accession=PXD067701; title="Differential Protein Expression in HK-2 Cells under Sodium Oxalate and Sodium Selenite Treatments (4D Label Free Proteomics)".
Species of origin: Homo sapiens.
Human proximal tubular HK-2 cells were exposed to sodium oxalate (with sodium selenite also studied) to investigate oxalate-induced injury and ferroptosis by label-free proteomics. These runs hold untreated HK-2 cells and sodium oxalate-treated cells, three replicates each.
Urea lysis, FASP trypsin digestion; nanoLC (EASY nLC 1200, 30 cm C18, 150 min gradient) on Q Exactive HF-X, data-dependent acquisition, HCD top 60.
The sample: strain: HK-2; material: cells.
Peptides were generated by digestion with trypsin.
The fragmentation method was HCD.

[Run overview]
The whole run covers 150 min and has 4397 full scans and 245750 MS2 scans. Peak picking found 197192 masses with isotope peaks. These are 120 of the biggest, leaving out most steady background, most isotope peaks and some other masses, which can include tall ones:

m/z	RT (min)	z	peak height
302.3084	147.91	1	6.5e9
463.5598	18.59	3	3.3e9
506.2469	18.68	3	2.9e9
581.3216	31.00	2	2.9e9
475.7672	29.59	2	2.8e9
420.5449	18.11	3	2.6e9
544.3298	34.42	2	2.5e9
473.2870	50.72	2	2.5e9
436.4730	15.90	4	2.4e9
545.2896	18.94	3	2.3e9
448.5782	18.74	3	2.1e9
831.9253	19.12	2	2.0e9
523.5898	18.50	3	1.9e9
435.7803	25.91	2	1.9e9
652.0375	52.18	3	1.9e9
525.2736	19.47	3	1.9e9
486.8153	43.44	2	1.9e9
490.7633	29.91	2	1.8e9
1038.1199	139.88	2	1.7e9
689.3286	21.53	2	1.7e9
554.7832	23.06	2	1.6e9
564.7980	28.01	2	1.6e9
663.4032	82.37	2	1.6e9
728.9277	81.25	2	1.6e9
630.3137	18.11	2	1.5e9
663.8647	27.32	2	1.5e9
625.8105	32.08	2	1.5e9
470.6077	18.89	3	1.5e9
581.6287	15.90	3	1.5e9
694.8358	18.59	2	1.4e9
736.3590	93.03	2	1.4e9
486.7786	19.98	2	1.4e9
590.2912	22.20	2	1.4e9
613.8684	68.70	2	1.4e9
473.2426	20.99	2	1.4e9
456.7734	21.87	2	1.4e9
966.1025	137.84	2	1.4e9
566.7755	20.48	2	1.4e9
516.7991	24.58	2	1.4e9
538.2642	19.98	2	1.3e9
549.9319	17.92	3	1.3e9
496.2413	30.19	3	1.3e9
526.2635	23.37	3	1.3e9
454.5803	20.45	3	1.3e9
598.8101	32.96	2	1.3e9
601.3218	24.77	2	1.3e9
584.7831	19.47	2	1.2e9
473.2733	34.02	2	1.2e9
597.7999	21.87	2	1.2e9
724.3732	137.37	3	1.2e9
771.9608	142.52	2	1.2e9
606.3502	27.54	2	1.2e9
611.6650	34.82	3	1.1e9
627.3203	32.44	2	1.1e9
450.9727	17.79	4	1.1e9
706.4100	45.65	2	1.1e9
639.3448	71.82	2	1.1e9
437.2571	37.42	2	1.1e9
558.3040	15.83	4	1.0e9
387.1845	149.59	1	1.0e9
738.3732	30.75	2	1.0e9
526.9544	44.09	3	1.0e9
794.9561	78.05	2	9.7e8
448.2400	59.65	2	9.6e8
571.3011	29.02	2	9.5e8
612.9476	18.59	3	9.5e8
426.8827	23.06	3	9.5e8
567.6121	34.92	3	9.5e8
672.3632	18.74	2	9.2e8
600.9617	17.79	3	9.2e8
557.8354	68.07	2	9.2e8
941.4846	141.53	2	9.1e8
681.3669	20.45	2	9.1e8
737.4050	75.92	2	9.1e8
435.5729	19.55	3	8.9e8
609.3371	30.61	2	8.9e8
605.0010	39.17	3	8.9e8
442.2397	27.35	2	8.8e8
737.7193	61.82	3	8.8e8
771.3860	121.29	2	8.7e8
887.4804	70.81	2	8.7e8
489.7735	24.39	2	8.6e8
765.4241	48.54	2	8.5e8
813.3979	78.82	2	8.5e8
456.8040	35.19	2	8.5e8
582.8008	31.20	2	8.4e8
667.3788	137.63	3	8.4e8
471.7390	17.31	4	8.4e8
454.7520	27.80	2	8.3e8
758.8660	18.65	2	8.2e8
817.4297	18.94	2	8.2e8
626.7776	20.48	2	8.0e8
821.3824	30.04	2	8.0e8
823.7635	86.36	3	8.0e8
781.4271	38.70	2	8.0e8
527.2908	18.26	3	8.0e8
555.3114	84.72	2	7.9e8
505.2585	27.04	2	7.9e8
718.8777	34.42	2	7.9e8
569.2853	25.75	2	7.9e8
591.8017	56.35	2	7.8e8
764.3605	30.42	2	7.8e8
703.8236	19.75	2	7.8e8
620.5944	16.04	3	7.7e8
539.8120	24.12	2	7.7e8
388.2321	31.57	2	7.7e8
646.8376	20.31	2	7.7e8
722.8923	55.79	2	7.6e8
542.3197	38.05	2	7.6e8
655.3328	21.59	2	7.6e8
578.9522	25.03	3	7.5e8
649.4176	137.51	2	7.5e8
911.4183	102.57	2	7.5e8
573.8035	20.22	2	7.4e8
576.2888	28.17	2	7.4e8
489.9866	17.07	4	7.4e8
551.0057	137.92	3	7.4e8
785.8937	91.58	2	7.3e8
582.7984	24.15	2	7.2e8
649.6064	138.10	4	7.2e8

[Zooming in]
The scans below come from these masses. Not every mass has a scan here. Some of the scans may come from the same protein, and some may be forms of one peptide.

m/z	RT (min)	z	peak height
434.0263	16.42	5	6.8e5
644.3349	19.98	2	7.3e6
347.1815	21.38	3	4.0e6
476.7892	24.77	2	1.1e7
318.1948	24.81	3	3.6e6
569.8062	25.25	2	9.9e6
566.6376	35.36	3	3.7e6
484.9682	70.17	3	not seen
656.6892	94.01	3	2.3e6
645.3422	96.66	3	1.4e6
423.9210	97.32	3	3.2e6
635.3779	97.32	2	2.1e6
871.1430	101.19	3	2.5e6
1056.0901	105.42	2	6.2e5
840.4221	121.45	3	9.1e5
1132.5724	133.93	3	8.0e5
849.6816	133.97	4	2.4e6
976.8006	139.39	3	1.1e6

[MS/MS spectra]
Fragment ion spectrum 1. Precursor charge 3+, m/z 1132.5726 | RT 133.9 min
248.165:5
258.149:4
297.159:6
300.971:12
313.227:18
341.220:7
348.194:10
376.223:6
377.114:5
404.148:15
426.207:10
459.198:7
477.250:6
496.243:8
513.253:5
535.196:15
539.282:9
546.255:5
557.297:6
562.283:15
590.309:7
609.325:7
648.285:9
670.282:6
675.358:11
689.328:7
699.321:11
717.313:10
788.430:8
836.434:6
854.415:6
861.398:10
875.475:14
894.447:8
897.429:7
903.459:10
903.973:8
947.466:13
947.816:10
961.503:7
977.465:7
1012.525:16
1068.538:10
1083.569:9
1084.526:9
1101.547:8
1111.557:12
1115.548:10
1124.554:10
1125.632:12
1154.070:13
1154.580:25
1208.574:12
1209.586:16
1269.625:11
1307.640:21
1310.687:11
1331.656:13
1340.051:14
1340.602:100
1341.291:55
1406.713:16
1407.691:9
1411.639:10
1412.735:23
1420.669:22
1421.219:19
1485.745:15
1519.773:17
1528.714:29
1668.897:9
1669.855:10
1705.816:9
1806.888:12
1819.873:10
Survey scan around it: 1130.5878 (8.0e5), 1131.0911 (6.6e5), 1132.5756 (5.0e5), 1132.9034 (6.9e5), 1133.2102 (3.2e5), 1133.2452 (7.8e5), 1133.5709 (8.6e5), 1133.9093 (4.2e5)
Fragment matches: y2 (248.165), y3 (376.223), y5 (562.283), y6 (675.358), y8 (875.475), y9 (1012.525), y10 (1125.632), y12 (1310.687), y16 (1668.897), y22^2+ (1154.070), b4 (341.220), b6 (557.297), b7 (717.313), y23-NH3^2+ (1209.586), y25-NH3^2+ (1331.656), b6-H2O (539.282), b7-H2O (699.321), a7 (689.328), y22^2+ iso1 (1154.580)
Shortlist:
1. VGALSEC[Carbamidomethyl]PFQGDESIHSAVTNALHSILGEQTK (prob. 0.90)
Source protein: Thrombospondin-3 (THBS3, P49746)

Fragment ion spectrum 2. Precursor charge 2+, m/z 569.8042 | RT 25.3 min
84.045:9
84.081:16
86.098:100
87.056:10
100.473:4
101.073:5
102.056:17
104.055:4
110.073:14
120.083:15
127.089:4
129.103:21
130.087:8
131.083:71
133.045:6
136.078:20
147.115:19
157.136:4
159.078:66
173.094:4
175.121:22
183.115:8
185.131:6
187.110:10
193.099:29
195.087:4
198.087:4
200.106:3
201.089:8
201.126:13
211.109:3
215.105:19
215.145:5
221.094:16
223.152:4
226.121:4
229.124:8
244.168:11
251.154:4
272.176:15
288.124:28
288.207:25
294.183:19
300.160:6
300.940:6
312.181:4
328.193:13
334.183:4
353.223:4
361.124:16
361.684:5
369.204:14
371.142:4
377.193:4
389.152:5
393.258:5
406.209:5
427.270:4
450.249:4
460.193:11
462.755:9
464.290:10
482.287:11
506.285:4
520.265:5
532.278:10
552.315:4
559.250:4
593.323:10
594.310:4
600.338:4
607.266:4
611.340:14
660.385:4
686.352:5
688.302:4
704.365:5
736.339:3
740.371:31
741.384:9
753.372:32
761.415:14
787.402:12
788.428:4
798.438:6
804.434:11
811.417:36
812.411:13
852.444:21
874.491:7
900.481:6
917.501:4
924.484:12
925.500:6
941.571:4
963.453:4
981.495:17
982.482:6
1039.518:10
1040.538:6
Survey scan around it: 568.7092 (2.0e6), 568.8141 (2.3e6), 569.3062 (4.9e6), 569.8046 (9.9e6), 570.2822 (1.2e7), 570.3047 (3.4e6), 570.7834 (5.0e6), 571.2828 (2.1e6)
Fragment matches: y1 (175.121), y2 (312.181), y3 (369.204), y4 (482.287), y5 (611.340), y6 (740.371), y7 (811.417), y7^2+ (406.209), y8 (924.484), y8^2+ (462.755), y9 (1039.518), y9^2+ (520.265), b2 (215.105), b3 (328.193), y5-H2O (593.323), y5-NH3 (594.310), y6-H2O^2+ (361.684), a2 (187.110), internal-DLA (300.160), E-H2O immonium (84.045), L/I immonium (86.098), E immonium (102.056), H immonium (110.073)
Shortlist:
1. VDLAEELGHR (prob. 0.99)
Source protein: Cyclin-dependent kinase inhibitor 2A (CDKN2A, P42771)

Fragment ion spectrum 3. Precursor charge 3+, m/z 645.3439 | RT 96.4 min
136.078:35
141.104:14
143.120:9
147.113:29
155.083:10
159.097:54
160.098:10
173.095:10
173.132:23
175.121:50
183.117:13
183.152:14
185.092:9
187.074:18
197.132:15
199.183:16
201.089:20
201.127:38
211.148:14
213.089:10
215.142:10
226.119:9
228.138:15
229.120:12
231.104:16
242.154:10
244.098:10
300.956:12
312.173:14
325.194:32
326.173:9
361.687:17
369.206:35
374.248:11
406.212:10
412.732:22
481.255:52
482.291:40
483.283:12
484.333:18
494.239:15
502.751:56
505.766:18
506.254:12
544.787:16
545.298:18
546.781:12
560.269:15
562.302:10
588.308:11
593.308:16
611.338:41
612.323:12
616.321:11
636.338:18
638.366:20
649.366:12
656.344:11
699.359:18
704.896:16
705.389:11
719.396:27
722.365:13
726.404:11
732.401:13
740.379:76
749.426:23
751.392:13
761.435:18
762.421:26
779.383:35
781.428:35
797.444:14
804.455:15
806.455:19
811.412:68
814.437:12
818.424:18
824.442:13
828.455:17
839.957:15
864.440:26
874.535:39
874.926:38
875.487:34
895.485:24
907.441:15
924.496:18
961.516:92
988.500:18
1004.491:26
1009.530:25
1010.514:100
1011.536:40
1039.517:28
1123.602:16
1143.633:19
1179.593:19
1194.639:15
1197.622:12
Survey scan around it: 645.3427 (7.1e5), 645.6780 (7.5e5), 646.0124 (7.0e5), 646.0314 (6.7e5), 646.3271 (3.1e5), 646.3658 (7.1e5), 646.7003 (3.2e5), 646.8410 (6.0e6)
Compared with scan 2, this peptide measures about 795.42 Da heavier. The peaks in common include scan 2's y3, y4, y5, y6, y7, y7^2+, y8 and y9. Moved by the same mass: scan 2's b2 to 1010.514 (b9 here), b3 to 1123.602 (b10 here).
Fragment matches: y1 (175.121), y2 (312.173), y3 (369.206), y4 (482.291), y5 (611.338), y6 (740.379), y7 (811.412), y7^2+ (406.212), y8 (924.496), y9 (1039.517), y14^2+ (781.428), b2 (187.074), b6 (699.359), b8 (895.485), b9 (1010.514), b9^2+ (505.766), b10 (1123.602), b10^2+ (562.302), b11 (1194.639), y5-H2O (593.308), y6-H2O (722.365), y6-H2O^2+ (361.687), b7-NH3 (779.383)
Shortlist:
1. DAWGRLPVDLAEELGHR (prob. 0.99)
Source protein: Cyclin-dependent kinase inhibitor 2A (CDKN2A, P42771)

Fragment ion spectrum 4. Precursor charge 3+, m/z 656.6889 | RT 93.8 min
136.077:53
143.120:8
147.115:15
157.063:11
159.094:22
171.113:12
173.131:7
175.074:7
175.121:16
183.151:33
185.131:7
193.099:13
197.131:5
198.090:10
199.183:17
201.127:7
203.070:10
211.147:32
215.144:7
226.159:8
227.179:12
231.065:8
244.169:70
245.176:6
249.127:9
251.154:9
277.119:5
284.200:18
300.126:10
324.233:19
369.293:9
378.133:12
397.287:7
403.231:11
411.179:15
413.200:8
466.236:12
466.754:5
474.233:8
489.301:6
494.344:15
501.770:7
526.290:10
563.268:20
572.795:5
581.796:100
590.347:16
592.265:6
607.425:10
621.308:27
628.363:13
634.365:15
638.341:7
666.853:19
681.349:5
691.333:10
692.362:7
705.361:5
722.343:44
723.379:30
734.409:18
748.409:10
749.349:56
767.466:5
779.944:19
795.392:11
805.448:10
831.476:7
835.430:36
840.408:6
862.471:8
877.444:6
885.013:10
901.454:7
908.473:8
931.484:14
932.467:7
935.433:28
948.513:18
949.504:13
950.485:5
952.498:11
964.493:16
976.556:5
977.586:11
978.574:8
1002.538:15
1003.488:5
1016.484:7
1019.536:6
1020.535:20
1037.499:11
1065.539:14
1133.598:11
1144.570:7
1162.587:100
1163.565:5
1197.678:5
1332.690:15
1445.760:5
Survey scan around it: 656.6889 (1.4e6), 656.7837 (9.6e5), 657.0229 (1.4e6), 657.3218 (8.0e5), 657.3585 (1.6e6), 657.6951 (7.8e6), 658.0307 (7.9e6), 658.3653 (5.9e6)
Fragment matches: y1 (147.115), y2 (244.169), y6 (722.343), y7 (835.430), y8 (948.513), b2 (251.154), b6 (734.409), b7 (805.448), b7^2+ (403.231), b8 (862.471), b9 (949.504), b10 (1020.535), y2-H2O (226.159), b9-H2O (931.484), b10-H2O (1002.538), b10-H2O^2+ (501.770), internal-PLL (324.233), internal-FDD (378.133)
Shortlist:
1. IHC[Carbamidomethyl]PLLAGSALITFDDPK (prob. 0.99)
Source protein: Interferon-induced 35 kDa protein (IFI35, P80217)

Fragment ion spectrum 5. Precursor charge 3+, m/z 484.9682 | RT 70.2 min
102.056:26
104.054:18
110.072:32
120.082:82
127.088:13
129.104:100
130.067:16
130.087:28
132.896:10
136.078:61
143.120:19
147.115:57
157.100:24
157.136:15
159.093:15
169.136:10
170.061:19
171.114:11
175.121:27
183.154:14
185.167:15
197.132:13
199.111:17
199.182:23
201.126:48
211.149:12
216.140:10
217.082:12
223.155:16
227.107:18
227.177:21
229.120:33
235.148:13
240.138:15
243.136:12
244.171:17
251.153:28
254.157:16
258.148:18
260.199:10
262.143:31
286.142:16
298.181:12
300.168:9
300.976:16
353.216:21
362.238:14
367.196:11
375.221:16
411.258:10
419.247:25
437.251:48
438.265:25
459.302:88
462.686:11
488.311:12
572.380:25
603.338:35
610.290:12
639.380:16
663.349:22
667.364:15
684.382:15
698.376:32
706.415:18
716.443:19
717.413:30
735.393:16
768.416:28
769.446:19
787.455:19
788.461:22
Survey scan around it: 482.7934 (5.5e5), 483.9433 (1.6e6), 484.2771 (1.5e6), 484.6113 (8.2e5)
Fragment matches: y1 (147.115), y3 (362.238), y4 (459.302), y5 (572.380), b2 (199.111), b3 (298.181), b4 (411.258), b6 (639.380), b7 (768.416), y1-H2O (129.104), y1-NH3 (130.087), a2 (171.114), E immonium (102.056)
Shortlist:
1. TPVIIDEILPSKK (prob. 0.90)
Source protein: Targeting protein for Xklp2 (TPX2, Q9ULW0)

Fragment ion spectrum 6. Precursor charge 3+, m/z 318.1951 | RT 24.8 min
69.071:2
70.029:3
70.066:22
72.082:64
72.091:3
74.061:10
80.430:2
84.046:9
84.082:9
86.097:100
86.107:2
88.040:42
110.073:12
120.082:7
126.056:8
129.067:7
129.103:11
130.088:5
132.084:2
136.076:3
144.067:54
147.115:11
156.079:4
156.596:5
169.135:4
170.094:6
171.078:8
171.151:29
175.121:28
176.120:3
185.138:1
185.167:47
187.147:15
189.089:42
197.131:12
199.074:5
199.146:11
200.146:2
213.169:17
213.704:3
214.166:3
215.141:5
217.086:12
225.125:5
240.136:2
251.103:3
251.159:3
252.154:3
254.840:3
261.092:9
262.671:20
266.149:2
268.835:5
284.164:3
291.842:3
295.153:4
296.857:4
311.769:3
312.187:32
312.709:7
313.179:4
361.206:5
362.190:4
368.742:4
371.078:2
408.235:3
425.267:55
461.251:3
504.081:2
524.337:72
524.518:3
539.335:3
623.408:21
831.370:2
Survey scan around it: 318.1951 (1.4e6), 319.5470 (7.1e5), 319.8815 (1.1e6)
Fragment matches: y1 (175.121), y2^2+ (156.596), y3 (425.267), y4 (524.337), y4^2+ (262.671), y5 (623.408), b2 (217.086), y2-NH3 (295.153), y3-NH3 (408.235), b2-H2O (199.074), a1 (88.040), a2 (189.089), parent-H2O^3+ (312.187), internal-VV-CO (171.151), internal-TL-CO (187.147), internal-TL-H2O (197.131), internal-VV (199.146), internal-TL (215.141), V immonium (72.082), T immonium (74.061), L/I immonium (86.097), H immonium (110.073)
Shortlist:
1. DTLVVLHR (prob. 0.99)
Source protein: Cyclin-dependent kinase inhibitor 2A (CDKN2A, P42771) (or a close relative)

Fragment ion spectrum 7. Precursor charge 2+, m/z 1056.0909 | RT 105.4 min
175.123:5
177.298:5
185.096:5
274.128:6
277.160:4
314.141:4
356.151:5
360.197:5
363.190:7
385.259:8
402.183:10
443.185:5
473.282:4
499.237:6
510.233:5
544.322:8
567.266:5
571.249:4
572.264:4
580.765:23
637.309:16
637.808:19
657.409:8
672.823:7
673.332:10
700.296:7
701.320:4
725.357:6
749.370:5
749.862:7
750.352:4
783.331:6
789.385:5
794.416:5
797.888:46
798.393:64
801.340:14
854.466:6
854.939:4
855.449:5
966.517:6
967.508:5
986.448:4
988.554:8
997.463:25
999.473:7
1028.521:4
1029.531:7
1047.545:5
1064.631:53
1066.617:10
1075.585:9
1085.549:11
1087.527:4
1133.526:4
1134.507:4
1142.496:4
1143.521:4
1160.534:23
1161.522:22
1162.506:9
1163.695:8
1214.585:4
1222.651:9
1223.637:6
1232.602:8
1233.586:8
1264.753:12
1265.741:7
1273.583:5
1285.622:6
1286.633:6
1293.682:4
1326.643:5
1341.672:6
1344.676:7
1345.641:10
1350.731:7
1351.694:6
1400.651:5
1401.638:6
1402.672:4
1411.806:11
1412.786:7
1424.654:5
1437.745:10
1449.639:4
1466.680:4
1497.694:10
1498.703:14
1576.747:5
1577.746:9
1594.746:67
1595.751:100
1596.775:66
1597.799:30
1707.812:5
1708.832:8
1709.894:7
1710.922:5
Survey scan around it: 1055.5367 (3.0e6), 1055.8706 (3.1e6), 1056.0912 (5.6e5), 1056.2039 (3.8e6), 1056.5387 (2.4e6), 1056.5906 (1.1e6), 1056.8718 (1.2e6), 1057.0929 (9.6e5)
Fragment matches: y1 (175.123), y3 (385.259), y10 (1064.631), y11 (1163.695), y12 (1264.753), y13 (1411.806), b2 (274.128), b3 (402.183), b9 (1047.545), b9-H2O (1029.531), b16-NH3 (1709.894)
Shortlist:
1. LC[Carbamidomethyl]QIGQFTVPLGGQQVPLR (prob. 0.90)
Source protein: Interferon-induced 35 kDa protein (IFI35, P80217)
Likely co-fragmented peptide: SPEEGAETPVYLALLPPDAEGPHGQFVSEK (3+, m/z 1055.54): y3 (363.190), y7 (794.416), y9 (1028.521), y10 (1085.549), y11 (1214.585), y12 (1285.622), y13 (1400.651)

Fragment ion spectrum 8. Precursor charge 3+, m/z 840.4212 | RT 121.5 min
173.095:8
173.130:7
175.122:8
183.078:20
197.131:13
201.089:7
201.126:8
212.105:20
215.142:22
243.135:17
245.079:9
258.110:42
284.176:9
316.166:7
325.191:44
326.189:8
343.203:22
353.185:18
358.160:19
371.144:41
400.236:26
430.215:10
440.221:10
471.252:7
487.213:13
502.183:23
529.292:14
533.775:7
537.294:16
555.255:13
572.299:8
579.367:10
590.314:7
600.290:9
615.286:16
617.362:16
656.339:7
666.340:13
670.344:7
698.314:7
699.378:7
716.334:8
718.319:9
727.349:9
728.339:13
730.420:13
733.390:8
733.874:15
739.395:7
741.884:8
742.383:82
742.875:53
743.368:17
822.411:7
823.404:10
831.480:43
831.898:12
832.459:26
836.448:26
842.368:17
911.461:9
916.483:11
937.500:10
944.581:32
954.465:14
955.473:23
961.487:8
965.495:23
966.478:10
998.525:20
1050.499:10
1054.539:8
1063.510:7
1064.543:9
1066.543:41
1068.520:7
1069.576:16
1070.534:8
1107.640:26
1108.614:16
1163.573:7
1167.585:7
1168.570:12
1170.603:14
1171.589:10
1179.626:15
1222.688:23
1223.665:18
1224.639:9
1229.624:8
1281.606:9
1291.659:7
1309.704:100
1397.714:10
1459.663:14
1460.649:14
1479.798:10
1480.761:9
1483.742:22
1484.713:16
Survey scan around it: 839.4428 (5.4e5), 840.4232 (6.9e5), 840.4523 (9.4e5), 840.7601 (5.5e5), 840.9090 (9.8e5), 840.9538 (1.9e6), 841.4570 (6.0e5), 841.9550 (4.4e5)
Fragment matches: y2 (284.176), y5 (579.367), y6 (739.395), y8 (911.461), y9 (998.525), y11 (1170.603), y13 (1459.663), b2 (243.135), b3 (358.160), b4 (487.213), b5 (600.290), b8 (961.487), y7-NH3 (823.404), y12-H2O (1281.606), a2 (215.142), a5 (572.299)
Shortlist:
1. IEDELITFVC[Carbamidomethyl]ETASATC[Carbamidomethyl]PVVHK (prob. 0.90)
Source protein: Collagen alpha-1(XIV) chain (COL14A1, Q05707)

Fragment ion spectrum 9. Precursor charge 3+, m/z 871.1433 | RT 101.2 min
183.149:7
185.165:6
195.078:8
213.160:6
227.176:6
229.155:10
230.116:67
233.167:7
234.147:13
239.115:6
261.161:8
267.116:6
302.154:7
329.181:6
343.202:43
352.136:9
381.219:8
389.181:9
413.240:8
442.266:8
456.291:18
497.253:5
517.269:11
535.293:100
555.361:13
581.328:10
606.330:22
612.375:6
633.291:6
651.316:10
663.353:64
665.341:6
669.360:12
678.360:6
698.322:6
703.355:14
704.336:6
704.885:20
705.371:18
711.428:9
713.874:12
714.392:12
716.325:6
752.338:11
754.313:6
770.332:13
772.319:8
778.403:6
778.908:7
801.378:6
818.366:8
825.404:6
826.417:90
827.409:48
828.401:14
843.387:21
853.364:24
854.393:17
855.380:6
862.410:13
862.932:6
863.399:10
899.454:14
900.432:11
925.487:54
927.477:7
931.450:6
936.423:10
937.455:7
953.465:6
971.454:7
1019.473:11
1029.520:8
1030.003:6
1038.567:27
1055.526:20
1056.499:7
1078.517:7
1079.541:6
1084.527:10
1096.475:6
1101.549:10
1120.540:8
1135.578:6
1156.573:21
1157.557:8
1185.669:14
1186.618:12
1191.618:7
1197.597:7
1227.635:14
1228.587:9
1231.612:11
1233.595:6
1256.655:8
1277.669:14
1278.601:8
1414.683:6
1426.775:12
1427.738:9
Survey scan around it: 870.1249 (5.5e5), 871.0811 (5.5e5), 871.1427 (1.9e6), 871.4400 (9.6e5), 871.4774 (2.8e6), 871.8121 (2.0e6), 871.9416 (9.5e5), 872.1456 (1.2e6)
Fragment matches: y2 (234.147), y3 (381.219), y5 (535.293), y6 (606.330), y7 (663.353), y8 (826.417), y9 (925.487), y10 (1038.567), y12 (1256.655), y23^2+ (1191.618), b2 (230.116), b3 (343.202), b4 (456.291), b5 (555.361), b6 (612.375), b7 (711.428), b13^2+ (678.360), b14 (1426.775), b14^2+ (713.874), y5-H2O (517.269), b13-H2O^2+ (669.360), b14-H2O^2+ (704.885), b14-NH3^2+ (705.371), b15-H2O^2+ (778.403), b15-NH3^2+ (778.908), internal-LV-CO (185.165), internal-LV (213.160), internal-IL (227.176), internal-FL-CO (233.167), internal-FL (261.161), internal-PGF (302.154)
Shortlist:
1. TQILVGVNKDEGTAFLVYGAPGFSK (prob. 0.99)
Source protein: Cholinesterase (BCHE, P06276)

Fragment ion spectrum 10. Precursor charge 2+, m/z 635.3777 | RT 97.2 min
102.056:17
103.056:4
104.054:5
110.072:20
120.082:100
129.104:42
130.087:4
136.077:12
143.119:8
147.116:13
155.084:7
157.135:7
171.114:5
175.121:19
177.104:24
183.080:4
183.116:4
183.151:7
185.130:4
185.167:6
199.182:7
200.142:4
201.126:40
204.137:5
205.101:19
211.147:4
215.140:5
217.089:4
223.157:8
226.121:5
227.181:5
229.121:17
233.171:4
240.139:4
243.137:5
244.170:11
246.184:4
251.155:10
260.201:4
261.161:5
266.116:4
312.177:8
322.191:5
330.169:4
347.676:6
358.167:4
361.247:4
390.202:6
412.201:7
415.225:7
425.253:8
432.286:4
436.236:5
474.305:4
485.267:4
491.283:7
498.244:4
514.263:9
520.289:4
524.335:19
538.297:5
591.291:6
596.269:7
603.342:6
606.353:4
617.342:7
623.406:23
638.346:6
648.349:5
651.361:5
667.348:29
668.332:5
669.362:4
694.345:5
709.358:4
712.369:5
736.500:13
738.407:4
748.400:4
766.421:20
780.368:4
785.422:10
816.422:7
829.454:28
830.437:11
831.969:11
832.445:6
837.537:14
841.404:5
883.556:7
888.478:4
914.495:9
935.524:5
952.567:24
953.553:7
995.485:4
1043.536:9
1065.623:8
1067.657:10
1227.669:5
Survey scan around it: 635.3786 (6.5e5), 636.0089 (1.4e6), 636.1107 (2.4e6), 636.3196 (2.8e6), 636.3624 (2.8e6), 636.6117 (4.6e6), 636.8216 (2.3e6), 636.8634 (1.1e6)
Against scan 6, the neutral mass is about 317.18 Da heavier. Recurring here: scan 6's y1, y4 and y5.
Fragment matches: y1 (175.121), y2 (312.177), y4 (524.335), y5 (623.406), y6 (736.500), y7 (837.537), y8 (952.567), b2 (205.101), a2 (177.104), internal-LDT (330.169), H immonium (110.072), F immonium (120.082)
Shortlist:
1. GFLDTLVVLHR (prob. 0.99)
Source protein: Cyclin-dependent kinase inhibitor 2A (CDKN2A, P42771) (or a close relative)

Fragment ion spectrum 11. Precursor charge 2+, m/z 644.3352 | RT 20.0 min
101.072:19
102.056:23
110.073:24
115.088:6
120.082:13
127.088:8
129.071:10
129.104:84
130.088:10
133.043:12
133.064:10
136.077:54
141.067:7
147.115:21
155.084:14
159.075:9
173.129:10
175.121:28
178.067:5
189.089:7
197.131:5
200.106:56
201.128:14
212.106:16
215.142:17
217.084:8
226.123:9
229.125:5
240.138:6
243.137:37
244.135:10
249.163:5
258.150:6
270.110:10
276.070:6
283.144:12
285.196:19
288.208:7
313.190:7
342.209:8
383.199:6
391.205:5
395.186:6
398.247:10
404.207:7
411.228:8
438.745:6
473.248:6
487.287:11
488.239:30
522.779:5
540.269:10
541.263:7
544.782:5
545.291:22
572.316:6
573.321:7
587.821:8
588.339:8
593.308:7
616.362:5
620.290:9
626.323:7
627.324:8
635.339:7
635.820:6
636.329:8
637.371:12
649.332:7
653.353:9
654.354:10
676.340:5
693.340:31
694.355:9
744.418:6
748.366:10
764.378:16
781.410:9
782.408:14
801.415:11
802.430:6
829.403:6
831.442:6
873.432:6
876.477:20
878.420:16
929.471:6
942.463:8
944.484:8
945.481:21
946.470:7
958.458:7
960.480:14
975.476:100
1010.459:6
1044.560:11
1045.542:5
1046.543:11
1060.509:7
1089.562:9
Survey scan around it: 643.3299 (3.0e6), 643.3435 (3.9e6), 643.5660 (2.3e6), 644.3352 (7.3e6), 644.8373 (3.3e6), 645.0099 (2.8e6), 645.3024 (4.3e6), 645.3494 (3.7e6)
Fragment matches: y1 (175.121), y6 (693.340), y7 (764.378), y8 (878.420), y9 (975.476), y9^2+ (488.239), y10^2+ (544.782), b3 (200.106), b4 (313.190), y9-NH3 (958.458), a2 (101.072), a4 (285.196), parent-NH3^2+ (635.820), internal-PNA (283.144), Y immonium (136.077)
Shortlist:
1. AGALPNAPNSYGR (prob. 0.99)
Source protein: Cyclin-dependent kinase inhibitor 2A (CDKN2A, P42771)

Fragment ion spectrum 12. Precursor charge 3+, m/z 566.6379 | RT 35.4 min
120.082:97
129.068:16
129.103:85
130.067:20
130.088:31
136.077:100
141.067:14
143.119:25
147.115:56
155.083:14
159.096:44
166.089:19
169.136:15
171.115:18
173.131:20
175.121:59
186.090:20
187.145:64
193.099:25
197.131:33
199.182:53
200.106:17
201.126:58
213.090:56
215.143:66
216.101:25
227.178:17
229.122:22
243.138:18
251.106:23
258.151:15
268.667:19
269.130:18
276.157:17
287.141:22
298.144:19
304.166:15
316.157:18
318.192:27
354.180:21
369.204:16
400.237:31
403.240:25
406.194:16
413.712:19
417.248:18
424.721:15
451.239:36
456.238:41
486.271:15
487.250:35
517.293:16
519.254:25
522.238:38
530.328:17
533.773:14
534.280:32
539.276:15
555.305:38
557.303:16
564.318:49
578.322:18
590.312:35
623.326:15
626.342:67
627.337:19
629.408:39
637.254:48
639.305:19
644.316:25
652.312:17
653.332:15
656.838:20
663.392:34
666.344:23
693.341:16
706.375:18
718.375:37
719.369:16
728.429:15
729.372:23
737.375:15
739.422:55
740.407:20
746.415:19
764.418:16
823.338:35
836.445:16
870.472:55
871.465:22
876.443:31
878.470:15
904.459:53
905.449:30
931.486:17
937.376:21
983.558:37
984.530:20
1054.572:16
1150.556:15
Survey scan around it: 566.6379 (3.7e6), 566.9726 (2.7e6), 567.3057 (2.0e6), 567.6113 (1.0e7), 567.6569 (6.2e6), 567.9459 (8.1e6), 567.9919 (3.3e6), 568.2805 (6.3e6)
Fragment matches: y1 (175.121), y3 (369.204), y4 (456.238), y5 (555.305), y6 (626.342), y7 (739.422), y8 (870.472), y9 (983.558), y10 (1054.572), y11^2+ (578.322), y14^2+ (706.375), b3 (287.141), b7 (644.316), b2-H2O (141.067), b3-H2O (269.130)
Shortlist:
1. ASQAGQTALMLAVSHGR (prob. 0.99)
Source protein: KN motif and ankyrin repeat domain-containing protein 2 (KANK2, Q63ZY3) (or a close relative)

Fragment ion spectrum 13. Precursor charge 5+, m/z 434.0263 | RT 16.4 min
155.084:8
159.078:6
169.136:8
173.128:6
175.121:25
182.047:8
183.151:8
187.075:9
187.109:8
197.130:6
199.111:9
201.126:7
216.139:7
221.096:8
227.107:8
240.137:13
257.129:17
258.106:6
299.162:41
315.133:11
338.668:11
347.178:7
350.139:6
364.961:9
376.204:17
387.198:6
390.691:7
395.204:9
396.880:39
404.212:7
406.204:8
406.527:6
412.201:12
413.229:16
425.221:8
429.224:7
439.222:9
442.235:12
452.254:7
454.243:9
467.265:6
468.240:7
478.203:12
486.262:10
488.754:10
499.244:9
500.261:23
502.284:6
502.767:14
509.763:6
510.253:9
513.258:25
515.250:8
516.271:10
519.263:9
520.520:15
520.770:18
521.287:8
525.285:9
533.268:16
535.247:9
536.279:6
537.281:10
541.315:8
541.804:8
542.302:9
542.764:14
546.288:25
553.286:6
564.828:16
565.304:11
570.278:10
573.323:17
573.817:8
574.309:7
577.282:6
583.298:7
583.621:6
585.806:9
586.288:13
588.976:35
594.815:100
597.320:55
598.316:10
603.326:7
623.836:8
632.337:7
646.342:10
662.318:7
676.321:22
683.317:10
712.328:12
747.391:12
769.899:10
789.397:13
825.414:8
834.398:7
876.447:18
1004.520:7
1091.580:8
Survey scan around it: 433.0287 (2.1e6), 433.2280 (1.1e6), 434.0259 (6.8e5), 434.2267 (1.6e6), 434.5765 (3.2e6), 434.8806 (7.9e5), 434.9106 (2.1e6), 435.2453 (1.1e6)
Fragment matches: y1 (175.121), y3 (376.204), y4 (513.258), y4^2+ (257.129), y5 (676.321), y5^2+ (338.668), y6 (789.397), y6^2+ (395.204), y9^2+ (541.804), y13^2+ (769.899), y15^3+ (588.976), b5 (499.244), b10^2+ (542.764), y9-NH3^2+ (533.268), y14-H2O^2+ (825.414), y9^2+ iso1 (542.302)
Shortlist:
1. SGEKPEADRNPPVLYHNSR (prob. 0.90)
Source protein: Nonsense-mediated mRNA decay factor SMG8 (SMG8, Q8ND04)

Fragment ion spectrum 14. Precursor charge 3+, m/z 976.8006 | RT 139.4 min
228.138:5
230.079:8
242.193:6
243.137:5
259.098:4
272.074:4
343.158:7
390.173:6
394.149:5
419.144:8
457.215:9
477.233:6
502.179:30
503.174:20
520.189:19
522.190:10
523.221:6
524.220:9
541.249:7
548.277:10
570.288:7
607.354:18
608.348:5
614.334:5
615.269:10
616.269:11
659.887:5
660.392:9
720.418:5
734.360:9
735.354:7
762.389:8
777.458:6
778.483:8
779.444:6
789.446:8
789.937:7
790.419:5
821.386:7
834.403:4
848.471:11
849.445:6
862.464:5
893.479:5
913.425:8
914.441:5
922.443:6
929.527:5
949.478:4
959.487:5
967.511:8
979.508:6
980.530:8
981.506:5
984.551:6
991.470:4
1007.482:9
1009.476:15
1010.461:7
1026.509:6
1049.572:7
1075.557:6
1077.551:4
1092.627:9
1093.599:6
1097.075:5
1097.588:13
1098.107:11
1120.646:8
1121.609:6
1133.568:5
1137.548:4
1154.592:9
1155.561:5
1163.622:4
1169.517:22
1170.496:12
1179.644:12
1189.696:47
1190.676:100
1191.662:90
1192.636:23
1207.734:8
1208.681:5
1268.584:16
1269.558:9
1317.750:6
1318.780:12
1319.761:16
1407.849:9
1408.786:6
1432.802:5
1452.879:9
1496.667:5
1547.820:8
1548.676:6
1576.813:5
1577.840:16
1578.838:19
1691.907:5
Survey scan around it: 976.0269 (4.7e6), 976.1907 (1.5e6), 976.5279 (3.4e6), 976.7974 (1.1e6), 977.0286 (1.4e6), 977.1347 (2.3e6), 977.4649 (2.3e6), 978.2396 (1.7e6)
Fragment matches: y4 (477.233), y5 (548.277), y6 (734.360), y7 (821.386), y8 (922.443), y9 (1009.476), y10 (1169.517), y13 (1496.667), b7 (541.249), b10 (913.425), b11 (1026.509), b12 (1154.592), y9-H2O (991.470), b7-H2O (523.221), b7-NH3 (524.220), b12-NH3 (1137.548), b13-NH3 (1268.584)
Shortlist:
1. GPGGNSAPFQLQMFDIVC[Carbamidomethyl]STSWANTDK (prob. 0.90)
Source protein: Collagen alpha-1(XIV) chain (COL14A1, Q05707)

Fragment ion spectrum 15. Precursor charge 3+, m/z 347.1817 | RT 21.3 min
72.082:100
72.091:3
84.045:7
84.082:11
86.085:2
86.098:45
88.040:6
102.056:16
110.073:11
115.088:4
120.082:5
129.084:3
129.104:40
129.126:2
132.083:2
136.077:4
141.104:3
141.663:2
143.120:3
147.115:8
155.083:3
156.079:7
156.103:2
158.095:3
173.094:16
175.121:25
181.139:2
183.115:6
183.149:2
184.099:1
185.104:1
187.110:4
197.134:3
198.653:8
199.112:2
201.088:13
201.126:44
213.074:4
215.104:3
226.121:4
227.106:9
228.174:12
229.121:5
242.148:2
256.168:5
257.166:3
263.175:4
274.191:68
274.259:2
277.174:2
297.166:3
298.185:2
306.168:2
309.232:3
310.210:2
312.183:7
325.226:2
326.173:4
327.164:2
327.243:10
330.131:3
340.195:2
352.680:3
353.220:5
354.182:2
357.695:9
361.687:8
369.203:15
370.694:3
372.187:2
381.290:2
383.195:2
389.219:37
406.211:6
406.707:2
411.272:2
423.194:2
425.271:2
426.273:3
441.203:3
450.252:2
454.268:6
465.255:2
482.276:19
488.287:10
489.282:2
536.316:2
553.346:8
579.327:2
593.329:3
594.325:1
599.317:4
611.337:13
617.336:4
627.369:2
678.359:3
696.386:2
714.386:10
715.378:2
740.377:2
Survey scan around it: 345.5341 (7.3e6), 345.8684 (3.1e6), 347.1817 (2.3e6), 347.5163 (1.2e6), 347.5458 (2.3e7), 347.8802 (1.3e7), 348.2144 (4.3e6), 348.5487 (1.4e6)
Relative to scan 2, this peptide measures about 99.07 Da lighter. Recurring here: scan 2's y1, y2, y3, y4, y5, y6 and y7^2+. Moved by the same mass: scan 2's b3 to 229.121 (b2 here).
Fragment matches: y1 (175.121), y2 (312.183), y3 (369.203), y3^2+ (185.104), y4 (482.276), y5 (611.337), y5^2+ (306.168), y6 (740.377), y6^2+ (370.694), y7^2+ (406.211), b2 (229.121), y1-NH3 (158.095), y4-NH3 (465.255), y5-H2O (593.329), y5-H2O^2+ (297.166), y6-H2O^2+ (361.687), a1 (88.040), a2 (201.126), internal-AEE (330.131), E-H2O immonium (84.045), L/I immonium (86.098), E immonium (102.056), H immonium (110.073)
Shortlist:
1. DLAEELGHR (prob. 0.99)
Source protein: Cyclin-dependent kinase inhibitor 2A (CDKN2A, P42771)

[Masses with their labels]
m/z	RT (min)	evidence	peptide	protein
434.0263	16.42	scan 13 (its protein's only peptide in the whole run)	SGEKPEADRNPPVLYHNSR	SMG8 (rests on one peptide)
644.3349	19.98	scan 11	AGALPNAPNSYGR	CDKN2A
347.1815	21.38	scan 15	DLAEELGHR	CDKN2A
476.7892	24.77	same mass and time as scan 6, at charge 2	DTLVVLHR	CDKN2A (or a close relative)
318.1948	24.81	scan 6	DTLVVLHR	CDKN2A (or a close relative)
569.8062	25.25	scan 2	VDLAEELGHR	CDKN2A
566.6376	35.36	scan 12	ASQAGQTALMLAVSHGR	KANK2 (or a close relative)
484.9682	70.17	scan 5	TPVIIDEILPSKK	TPX2
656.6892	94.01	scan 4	IHC[Carbamidomethyl]PLLAGSALITFDDPK	IFI35
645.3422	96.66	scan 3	DAWGRLPVDLAEELGHR	CDKN2A
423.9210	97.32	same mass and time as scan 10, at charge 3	GFLDTLVVLHR	CDKN2A (or a close relative)
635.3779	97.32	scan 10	GFLDTLVVLHR	CDKN2A (or a close relative)
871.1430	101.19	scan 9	TQILVGVNKDEGTAFLVYGAPGFSK	BCHE
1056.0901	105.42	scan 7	LC[Carbamidomethyl]QIGQFTVPLGGQQVPLR	IFI35
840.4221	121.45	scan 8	IEDELITFVC[Carbamidomethyl]ETASATC[Carbamidomethyl]PVVHK	COL14A1
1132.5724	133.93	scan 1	VGALSEC[Carbamidomethyl]PFQGDESIHSAVTNALHSILGEQTK	THBS3
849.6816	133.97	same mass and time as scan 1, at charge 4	VGALSEC[Carbamidomethyl]PFQGDESIHSAVTNALHSILGEQTK	THBS3
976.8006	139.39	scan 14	GPGGNSAPFQLQMFDIVC[Carbamidomethyl]STSWANTDK	COL14A1

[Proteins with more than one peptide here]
- Scans 2, 3, 6, 10, 11 and 15: 6 peptides of Cyclin-dependent kinase inhibitor 2A (CDKN2A, P42771). These scans cover residues 34-46, 89-99 and 108-124 of its 156 residues. 2 of the peptides could also come from a close relative.
- Scans 4 and 7: 2 peptides of Interferon-induced 35 kDa protein (IFI35, P80217). These scans cover residues 72-89 and 192-210 of its 286 residues.
- Scans 8 and 14: 2 peptides of Collagen alpha-1(XIV) chain (COL14A1, Q05707). These scans cover residues 1201-1222 and 1405-1431 of its 1796 residues.